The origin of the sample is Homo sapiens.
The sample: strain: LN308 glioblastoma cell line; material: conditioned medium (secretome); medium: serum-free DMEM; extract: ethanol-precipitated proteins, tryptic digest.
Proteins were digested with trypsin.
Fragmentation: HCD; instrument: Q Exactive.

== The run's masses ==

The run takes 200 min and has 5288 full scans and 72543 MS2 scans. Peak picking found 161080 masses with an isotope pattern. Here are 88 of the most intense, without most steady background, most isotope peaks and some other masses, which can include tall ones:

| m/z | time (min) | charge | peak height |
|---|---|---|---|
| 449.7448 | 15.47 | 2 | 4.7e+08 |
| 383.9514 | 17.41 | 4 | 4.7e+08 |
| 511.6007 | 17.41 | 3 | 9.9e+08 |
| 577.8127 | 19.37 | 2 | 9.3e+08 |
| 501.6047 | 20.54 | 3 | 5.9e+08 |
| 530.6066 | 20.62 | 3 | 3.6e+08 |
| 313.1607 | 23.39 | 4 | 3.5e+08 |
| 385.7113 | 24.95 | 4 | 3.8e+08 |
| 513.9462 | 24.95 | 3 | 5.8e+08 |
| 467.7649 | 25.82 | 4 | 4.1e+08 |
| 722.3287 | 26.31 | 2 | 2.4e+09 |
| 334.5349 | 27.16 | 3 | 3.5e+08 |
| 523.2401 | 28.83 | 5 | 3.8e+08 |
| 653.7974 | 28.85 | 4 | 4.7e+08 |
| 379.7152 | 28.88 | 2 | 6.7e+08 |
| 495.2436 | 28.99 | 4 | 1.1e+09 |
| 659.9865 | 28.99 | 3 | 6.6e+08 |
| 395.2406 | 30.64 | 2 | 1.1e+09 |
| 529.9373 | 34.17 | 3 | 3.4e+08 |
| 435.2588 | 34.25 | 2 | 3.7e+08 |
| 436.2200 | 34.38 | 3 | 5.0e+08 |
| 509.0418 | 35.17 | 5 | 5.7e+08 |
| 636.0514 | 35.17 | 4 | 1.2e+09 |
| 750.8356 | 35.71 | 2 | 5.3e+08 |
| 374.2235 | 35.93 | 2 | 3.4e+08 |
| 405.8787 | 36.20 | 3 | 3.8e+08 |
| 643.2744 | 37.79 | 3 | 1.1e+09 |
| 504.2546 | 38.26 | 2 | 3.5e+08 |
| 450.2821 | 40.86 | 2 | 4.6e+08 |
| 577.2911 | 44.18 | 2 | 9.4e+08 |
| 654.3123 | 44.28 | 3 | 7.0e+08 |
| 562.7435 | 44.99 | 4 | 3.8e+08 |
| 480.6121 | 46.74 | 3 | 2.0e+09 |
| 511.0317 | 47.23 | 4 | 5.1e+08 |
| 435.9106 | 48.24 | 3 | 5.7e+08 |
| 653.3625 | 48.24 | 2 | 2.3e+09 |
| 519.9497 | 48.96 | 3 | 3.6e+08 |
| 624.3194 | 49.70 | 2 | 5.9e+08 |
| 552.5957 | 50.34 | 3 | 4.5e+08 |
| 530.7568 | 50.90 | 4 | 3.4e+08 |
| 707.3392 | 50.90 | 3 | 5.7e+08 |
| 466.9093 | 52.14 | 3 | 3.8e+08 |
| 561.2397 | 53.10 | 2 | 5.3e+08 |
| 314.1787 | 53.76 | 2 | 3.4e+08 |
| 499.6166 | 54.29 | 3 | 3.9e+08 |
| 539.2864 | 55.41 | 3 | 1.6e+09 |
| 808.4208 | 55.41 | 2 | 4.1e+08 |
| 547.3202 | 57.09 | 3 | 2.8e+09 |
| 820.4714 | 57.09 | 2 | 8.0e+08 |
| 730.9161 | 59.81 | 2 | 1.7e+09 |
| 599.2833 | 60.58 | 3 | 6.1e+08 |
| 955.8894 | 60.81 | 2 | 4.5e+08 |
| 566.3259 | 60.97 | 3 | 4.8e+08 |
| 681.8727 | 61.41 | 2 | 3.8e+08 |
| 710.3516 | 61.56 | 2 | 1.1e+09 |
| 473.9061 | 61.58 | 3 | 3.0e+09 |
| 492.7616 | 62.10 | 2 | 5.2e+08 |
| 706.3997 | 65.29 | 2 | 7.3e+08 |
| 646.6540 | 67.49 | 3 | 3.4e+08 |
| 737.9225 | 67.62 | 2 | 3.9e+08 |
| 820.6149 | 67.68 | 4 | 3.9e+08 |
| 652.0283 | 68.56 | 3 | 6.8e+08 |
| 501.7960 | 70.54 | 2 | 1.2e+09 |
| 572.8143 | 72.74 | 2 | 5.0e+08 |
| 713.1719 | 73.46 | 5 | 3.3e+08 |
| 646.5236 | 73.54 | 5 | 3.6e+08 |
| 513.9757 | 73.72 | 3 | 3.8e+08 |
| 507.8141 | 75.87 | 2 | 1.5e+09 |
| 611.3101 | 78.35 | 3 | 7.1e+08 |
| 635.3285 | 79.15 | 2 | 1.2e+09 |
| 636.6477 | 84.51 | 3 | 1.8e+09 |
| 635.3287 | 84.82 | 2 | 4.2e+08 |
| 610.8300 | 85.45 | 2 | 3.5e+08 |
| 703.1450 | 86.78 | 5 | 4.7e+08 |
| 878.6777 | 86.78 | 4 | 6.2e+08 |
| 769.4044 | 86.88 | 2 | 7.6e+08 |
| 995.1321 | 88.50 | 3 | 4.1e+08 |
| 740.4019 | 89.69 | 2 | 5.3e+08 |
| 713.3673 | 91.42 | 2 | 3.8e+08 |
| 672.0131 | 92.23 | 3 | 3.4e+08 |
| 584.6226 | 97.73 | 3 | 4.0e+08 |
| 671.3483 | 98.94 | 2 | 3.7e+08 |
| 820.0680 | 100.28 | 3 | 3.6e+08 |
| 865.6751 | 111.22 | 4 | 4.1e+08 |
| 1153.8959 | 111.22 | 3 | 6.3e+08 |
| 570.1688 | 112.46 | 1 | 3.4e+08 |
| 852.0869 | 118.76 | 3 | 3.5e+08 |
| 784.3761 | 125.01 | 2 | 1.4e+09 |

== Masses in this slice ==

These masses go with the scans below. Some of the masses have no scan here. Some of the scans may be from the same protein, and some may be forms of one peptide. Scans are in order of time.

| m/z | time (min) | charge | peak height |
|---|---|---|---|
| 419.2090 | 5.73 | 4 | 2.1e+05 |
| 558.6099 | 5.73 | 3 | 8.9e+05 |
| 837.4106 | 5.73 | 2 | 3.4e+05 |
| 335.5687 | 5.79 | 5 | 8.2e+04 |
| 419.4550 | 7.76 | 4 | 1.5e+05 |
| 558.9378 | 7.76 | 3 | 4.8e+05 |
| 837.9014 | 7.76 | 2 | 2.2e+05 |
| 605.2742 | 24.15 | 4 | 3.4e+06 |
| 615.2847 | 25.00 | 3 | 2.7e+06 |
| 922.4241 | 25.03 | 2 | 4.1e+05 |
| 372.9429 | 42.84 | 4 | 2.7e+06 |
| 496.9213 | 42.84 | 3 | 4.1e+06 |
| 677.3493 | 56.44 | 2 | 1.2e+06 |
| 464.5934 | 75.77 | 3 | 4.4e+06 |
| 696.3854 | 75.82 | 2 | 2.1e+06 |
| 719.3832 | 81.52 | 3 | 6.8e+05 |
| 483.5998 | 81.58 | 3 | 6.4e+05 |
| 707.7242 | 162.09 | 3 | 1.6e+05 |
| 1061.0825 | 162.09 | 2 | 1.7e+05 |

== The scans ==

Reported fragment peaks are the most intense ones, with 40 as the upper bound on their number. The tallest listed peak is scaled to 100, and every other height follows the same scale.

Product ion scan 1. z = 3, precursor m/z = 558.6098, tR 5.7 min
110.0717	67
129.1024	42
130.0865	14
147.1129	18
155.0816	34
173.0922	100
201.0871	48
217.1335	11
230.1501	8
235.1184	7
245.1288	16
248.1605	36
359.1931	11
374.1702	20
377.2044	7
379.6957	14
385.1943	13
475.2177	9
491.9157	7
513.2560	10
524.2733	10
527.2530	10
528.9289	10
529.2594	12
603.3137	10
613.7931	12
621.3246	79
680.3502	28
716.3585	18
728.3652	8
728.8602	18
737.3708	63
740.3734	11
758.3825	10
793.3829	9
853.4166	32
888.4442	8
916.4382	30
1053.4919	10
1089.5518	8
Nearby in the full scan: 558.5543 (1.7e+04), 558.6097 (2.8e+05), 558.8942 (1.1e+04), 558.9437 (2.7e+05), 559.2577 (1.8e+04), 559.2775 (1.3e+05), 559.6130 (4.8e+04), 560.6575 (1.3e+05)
Top candidate: AENGGRPPHHPFETK, very strong, 99%
Source protein: Sclerostin (SOST, Q9BQB4)
Assignments: 110.0717 is imm. H | 129.1024 is y1-18 | 130.0865 is y1-17 | 147.1129 is y1 | 173.0922 is a2 | 201.0871 is b2 | 217.1335 is int PF-28 | 230.1501 is y2-18 | 235.1184 is int PH | 245.1288 is int PF | 248.1605 is y2 | 359.1931 is y3-18 | 374.1702 is int PFE | 377.2044 is y3 | 379.6957 is y6(2+) | 385.1943 is int NGGR | 475.2177 is int PFET | 491.9157 is y13(3+) | 524.2733 is y4 | 527.2530 is b10(2+) | 603.3137 is y5-18 | 621.3246 is y5 | 680.3502 is y12(2+) | 728.3652 is y13-18(2+) | 728.8602 is y13-17(2+) | 737.3708 is y13(2+) | 740.3734 is y6-18 | 758.3825 is y6 | 793.3829 is y14-17(2+) | 888.4442 is a9 | 916.4382 is b9 | 1053.4919 is b10 | 1089.5518 is y9

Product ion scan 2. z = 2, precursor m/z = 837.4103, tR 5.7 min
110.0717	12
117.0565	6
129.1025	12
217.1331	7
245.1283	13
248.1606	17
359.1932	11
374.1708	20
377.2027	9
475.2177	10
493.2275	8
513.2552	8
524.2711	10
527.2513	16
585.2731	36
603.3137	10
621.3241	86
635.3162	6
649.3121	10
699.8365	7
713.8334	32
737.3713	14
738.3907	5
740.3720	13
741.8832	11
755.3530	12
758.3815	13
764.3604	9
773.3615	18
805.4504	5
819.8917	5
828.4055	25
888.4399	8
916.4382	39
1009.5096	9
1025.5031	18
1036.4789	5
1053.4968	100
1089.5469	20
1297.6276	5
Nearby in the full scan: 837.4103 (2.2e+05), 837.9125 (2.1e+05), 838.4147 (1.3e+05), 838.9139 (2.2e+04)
Same neutral mass as scan 1, at another charge and at about the same time. Recurring here: that scan's b10(2+), y2, y3, y4, y5, y6, y9 and y13(2+).
Top candidate: AENGGRPPHHPFETK, very strong, 99%
Source protein: Sclerostin (SOST, Q9BQB4)
Assignments: 110.0717 is imm. H | 129.1025 is y1-18 | 217.1331 is int PF-28 | 245.1283 is int PF | 248.1606 is y2 | 359.1932 is y3-18 | 374.1708 is int PFE | 377.2027 is y3 | 475.2177 is int PFET | 524.2711 is y4 | 527.2513 is b10(2+) | 585.2731 is b6 | 603.3137 is y5-18 | 621.3241 is y5 | 649.3121 is b12(2+) | 713.8334 is b13(2+) | 737.3713 is y13(2+) | 740.3720 is y6-18 | 755.3530 is b14-18(2+) | 758.3815 is y6 | 764.3604 is b14(2+) | 828.4055 is parent-18(2+) | 888.4399 is a9 | 916.4382 is b9 | 1025.5031 is a10 | 1036.4789 is b10-17 | 1053.4968 is b10 | 1089.5469 is y9 | 1297.6276 is b12

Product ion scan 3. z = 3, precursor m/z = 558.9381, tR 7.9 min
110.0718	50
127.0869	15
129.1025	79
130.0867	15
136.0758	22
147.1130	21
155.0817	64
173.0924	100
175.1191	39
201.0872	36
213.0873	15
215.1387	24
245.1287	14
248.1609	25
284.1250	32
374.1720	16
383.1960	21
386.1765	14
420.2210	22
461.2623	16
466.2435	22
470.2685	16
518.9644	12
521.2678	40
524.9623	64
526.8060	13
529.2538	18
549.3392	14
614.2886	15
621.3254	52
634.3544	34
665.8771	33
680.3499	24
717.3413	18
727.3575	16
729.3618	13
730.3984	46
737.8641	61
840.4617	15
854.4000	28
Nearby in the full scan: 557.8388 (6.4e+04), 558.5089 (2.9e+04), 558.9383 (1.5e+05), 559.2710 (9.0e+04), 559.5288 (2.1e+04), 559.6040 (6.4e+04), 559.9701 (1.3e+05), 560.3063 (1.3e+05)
Against scan 1, the neutral mass is about 0.98 Da heavier. The peaks in common include that scan's b2, y1, y2, y5 and y12(2+). Shifted by that mass, divided by the ion's charge: that scan's y13(2+) to 737.8641.
Top candidate: AEN(deam)GGRPPHHPFETK, strong, 90%
Source protein: Sclerostin (SOST, Q9BQB4)
Assignments: 110.0718 is imm. H | 129.1025 is y1-18 | 130.0867 is y1-17 | 147.1130 is y1 | 173.0924 is a2 | 201.0872 is b2 | 248.1609 is y2 | 374.1720 is int PFE | 386.1765 is int N(deam)GGR | 621.3254 is y5 | 680.3499 is y12(2+) | 737.8641 is y13(2+)

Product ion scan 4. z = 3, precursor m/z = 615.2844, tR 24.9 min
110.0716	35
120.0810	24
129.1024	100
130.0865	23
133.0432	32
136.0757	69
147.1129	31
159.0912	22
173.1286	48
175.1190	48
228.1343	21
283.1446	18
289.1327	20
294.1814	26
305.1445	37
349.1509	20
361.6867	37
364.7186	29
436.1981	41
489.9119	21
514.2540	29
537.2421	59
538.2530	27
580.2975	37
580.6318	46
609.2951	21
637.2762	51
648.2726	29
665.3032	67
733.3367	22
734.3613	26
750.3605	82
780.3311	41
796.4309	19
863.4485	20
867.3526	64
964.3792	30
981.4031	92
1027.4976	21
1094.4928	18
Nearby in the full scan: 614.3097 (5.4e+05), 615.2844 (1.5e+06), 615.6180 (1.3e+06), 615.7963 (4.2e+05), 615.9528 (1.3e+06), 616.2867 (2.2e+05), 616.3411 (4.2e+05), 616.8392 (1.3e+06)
Top candidate: C(cam)KQGYILNSDQTTC(cam)R, very strong, 99%
Source protein: Matrilin-2 (MATN2, O00339)
Assignments: 133.0432 is a1 | 136.0757 is imm. Y | 175.1190 is y1 | 228.1343 is int LN | 289.1327 is b2 | 349.1509 is int QGY | 436.1981 is y3 | 537.2421 is y4 | 637.2762 is b5 | 648.2726 is y5-17 | 665.3032 is y5 | 733.3367 is b6-17 | 750.3605 is b6 | 780.3311 is y6 | 863.4485 is b7 | 964.3792 is y8-17 | 981.4031 is y8 | 1094.4928 is y9

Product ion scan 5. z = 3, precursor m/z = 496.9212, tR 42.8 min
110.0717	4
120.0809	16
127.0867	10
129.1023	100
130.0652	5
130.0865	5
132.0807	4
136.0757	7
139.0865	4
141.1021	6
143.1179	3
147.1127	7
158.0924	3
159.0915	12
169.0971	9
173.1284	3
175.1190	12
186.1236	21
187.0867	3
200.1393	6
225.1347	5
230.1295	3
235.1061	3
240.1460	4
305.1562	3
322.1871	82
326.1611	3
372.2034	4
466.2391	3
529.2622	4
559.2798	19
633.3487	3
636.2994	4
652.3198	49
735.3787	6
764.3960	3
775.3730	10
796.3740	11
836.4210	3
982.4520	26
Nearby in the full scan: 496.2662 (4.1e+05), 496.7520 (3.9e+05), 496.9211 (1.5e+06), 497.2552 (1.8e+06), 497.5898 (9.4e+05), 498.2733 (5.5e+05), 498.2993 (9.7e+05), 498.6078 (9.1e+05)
Top candidate: GKWWRPSGPDFR, very strong, 99%
Source protein: Sclerostin (SOST, Q9BQB4)
Assignments: 120.0809 is imm. F | 158.0924 is y1-17 | 159.0915 is imm. W | 169.0971 is b2-17 | 175.1190 is y1 | 186.1236 is b2 | 322.1871 is y2 | 372.2034 is b3 | 466.2391 is y8(2+) | 559.2798 is y9(2+) | 652.3198 is y10(2+) | 775.3730 is y7

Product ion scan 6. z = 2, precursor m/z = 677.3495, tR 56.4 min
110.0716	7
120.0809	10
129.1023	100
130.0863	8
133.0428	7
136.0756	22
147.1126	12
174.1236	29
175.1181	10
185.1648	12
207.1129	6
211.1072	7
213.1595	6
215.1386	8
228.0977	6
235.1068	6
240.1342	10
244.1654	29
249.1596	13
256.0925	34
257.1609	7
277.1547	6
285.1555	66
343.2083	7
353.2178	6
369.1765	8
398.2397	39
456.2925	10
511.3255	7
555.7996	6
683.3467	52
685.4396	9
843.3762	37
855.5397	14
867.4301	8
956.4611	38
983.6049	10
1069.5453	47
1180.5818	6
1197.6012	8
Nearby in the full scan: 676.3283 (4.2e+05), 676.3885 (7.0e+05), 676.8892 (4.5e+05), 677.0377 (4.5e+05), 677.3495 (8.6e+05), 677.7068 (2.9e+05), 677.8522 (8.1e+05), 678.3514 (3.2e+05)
Top candidate: (cam)-VQLLC(cam)PGGEAPR, strong, 85%
Source protein: Sclerostin (SOST, Q9BQB4)
Assignments: 129.1023 is a1 | 133.0428 is imm. C(cam) | 175.1181 is y1 | 257.1609 is a2 | 285.1555 is b2 | 343.2083 is y3 | 398.2397 is b3 | 511.3255 is b4 | 683.3467 is y7 | 843.3762 is y8 | 956.4611 is y9 | 1069.5453 is y10 | 1180.5818 is y11-17 | 1197.6012 is y11

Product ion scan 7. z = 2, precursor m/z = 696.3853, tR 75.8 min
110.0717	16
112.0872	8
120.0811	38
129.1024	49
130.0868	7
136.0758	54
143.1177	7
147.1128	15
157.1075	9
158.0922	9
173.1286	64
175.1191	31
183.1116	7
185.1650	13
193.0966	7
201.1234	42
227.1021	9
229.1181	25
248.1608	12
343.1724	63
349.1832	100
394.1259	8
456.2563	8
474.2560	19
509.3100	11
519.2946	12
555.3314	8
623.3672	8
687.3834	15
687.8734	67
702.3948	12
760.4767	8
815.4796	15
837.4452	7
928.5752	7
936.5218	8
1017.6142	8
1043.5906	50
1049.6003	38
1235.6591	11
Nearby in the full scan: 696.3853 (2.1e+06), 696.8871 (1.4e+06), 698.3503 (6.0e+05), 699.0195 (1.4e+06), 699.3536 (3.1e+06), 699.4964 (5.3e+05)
Top candidate: RADLVFIIDSSR, very strong, 99%
Source protein: Matrilin-2 (MATN2, O00339)
Assignments: 112.0872 is imm. R-17 | 120.0811 is imm. F | 157.1075 is y1-18 | 158.0922 is y1-17 | 175.1191 is y1 | 201.1234 is int DL-28 | 229.1181 is int DL | 343.1724 is b3 | 349.1832 is y3 | 456.2563 is b4 | 555.3314 is b5 | 687.3834 is parent-18(2+) | 687.8734 is parent-17(2+) | 702.3948 is b6 | 815.4796 is b7 | 837.4452 is y7 | 936.5218 is y8 | 1043.5906 is b9 | 1049.6003 is y9 | 1235.6591 is y11

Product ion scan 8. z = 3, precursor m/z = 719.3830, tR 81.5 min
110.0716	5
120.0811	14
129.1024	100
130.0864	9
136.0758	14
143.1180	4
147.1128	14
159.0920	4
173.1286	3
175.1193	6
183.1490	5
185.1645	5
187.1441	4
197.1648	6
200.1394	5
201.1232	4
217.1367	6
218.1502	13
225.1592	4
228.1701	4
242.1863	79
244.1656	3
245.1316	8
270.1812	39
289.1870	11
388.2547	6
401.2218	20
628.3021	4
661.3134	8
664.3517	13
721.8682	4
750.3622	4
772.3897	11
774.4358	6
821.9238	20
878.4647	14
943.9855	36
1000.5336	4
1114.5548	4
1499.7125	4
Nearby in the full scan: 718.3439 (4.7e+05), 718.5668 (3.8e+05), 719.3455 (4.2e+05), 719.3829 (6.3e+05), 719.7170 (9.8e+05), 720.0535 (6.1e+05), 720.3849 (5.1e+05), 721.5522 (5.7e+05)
Top candidate: (cam)-VIMIVTDGRPQDSVAEVAAK, strong, 85%
Source protein: Matrilin-2 (MATN2, O00339)
Assignments: 129.1024 is a1 | 130.0864 is y1-17 | 147.1128 is y1 | 200.1394 is y2-18 | 201.1232 is y2-17 | 217.1367 is int IM-28 | 218.1502 is y2 | 242.1863 is a2 | 245.1316 is int IM | 270.1812 is b2 | 289.1870 is y3 | 388.2547 is y4 | 401.2218 is b3 | 664.3517 is y13(2+) | 721.8682 is y14(2+) | 772.3897 is y15(2+) | 774.4358 is y8 | 821.9238 is y16(2+) | 878.4647 is y17(2+) | 943.9855 is y18(2+) | 1000.5336 is y19(2+)

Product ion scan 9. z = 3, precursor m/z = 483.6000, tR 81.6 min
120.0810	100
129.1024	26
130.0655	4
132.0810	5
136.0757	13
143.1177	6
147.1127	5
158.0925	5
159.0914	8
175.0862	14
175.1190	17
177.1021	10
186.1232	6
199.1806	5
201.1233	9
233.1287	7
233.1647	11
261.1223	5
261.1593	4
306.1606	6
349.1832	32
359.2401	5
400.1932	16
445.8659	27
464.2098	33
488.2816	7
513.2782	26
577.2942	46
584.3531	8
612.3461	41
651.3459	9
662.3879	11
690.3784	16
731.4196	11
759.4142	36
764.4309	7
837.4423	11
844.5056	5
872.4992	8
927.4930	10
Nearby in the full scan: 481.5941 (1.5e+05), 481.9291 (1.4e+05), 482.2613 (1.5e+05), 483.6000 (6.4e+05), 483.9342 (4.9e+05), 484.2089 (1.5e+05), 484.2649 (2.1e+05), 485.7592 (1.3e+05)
Against scan 7, the neutral mass is about 57.02 Da heavier. Shared peaks include scan 7's y1, y3 and y7. Shifted by that mass: scan 7's b3 to 400.1932, b4 to 513.2782, b5 to 612.3461, b6 to 759.4142, b7 to 872.4992.
Top candidate: (cam)-RADLVFIIDSSR, moderate, 70%
Source protein: Matrilin-2 (MATN2, O00339), if the peptide is right
Assignments: 120.0810 is imm. F | 158.0925 is y1-17 | 175.1190 is y1 | 233.1647 is int FI-28 | 261.1593 is int FI | 349.1832 is y3 | 400.1932 is b3 | 464.2098 is y4 | 513.2782 is b4 | 577.2942 is y5 | 584.3531 is a5 | 612.3461 is b5 | 690.3784 is y6 | 731.4196 is a6 | 759.4142 is b6 | 837.4423 is y7 | 844.5056 is a7 | 872.4992 is b7

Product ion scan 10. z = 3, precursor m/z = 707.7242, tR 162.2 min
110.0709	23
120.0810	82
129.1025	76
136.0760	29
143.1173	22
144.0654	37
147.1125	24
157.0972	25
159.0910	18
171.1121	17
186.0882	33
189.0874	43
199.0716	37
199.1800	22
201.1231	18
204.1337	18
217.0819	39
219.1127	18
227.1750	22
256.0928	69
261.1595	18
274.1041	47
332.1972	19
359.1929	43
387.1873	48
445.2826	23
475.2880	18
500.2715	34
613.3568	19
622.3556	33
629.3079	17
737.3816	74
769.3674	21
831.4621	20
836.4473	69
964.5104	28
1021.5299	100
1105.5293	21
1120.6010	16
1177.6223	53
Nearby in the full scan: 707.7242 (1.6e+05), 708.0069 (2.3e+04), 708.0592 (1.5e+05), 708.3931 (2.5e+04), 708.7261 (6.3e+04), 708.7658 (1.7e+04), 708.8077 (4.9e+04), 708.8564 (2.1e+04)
Top candidate: DTGILIFAIGVGQVDFNTLK, very strong, 99%
Source protein: Matrilin-2 (MATN2, O00339)
Assignments: 120.0810 is imm. F | 129.1025 is y1-18 | 143.1173 is int GI-28 | 147.1125 is y1 | 157.0972 is int GV | 171.1121 is int GI | 186.0882 is int GQ | 189.0874 is a2 | 199.0716 is b2-18 | 199.1800 is int IL-28 | 217.0819 is b2 | 219.1127 is int FA | 227.1750 is int IL | 256.0928 is b3-18 | 261.1595 is int IF | 274.1041 is b3 | 332.1972 is int IFA | 359.1929 is a4 | 387.1873 is b4 | 445.2826 is int LIFA | 475.2880 is y4 | 500.2715 is b5 | 613.3568 is b6 | 622.3556 is y5 | 737.3816 is y6 | 831.4621 is b8 | 836.4473 is y7 | 964.5104 is y8 | 1021.5299 is y9 | 1120.6010 is y10 | 1177.6223 is y11

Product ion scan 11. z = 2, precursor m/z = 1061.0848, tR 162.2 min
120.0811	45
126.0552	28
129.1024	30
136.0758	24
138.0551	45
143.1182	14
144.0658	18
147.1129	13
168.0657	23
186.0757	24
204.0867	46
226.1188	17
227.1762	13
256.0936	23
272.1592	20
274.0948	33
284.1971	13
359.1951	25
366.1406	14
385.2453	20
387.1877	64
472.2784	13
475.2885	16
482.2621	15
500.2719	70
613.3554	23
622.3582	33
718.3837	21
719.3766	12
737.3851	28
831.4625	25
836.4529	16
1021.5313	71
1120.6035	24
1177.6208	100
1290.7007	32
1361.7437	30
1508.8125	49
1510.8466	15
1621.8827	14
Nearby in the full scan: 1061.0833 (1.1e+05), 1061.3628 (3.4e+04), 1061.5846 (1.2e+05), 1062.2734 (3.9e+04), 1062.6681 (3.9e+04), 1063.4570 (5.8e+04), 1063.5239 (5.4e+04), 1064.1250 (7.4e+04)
The same neutral mass as scan 10, at another charge and at about the same time. Recurring here: scan 10's y1, y4, y5, y6, y7, y9, y10 and y11.
Top candidate: DTGILIFAIGVGQVDFNTLK, very strong, 99%
Source protein: Matrilin-2 (MATN2, O00339)
Assignments: 120.0811 is imm. F | 129.1024 is y1-18 | 147.1129 is y1 | 227.1762 is int IL | 256.0936 is b3-18 | 272.1592 is int TGI | 284.1971 is int GIL | 359.1951 is a4 | 385.2453 is int TGIL | 387.1877 is b4 | 472.2784 is a5 | 475.2885 is y4 | 482.2621 is b5-18 | 500.2719 is b5 | 613.3554 is b6 | 622.3582 is y5 | 719.3766 is y6-18 | 737.3851 is y6 | 831.4625 is b8 | 836.4529 is y7 | 1021.5313 is y9 | 1120.6035 is y10 | 1177.6208 is y11 | 1290.7007 is y12 | 1361.7437 is y13 | 1508.8125 is y14 | 1621.8827 is y15

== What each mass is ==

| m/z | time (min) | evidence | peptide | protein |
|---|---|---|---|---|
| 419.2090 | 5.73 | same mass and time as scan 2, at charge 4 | AENGGRPPHHPFETK | SOST |
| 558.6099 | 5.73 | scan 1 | AENGGRPPHHPFETK | SOST |
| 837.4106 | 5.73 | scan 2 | AENGGRPPHHPFETK | SOST |
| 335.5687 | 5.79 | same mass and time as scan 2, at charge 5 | AENGGRPPHHPFETK | SOST |
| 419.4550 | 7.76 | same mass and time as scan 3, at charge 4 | AEN(deam)GGRPPHHPFETK | SOST |
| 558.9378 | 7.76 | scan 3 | AEN(deam)GGRPPHHPFETK | SOST |
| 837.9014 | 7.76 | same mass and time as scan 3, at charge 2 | AEN(deam)GGRPPHHPFETK | SOST |
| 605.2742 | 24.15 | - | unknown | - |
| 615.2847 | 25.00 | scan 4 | C(cam)KQGYILNSDQTTC(cam)R | MATN2 |
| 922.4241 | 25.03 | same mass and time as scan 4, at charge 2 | C(cam)KQGYILNSDQTTC(cam)R | MATN2 |
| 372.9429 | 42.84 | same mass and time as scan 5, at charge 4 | GKWWRPSGPDFR | SOST |
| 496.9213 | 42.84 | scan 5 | GKWWRPSGPDFR | SOST |
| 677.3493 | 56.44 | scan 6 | (cam)-VQLLC(cam)PGGEAPR | SOST |
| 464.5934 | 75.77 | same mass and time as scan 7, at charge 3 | RADLVFIIDSSR | MATN2 |
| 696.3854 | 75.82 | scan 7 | RADLVFIIDSSR | MATN2 |
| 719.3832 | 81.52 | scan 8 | (cam)-VIMIVTDGRPQDSVAEVAAK | MATN2 |
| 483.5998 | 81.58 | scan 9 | (cam)-RADLVFIIDSSR (uncertain) | MATN2, if the peptide is right |
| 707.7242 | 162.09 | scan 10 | DTGILIFAIGVGQVDFNTLK | MATN2 |
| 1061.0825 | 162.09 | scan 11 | DTGILIFAIGVGQVDFNTLK | MATN2 |

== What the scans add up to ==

- Scans 1, 2, 3, 5 and 6: 3 peptides of Sclerostin (SOST, Q9BQB4). These scans cover residues 59-73, 122-133 and 144-155 of its 213 residues.
- Scans 4, 7, 8, 10 and 11: 4 peptides of Matrilin-2 (MATN2, O00339). These scans cover residues 55-66, 164-183, 186-205 and 264-278 of its 956 residues. Scan 9 may belong here too.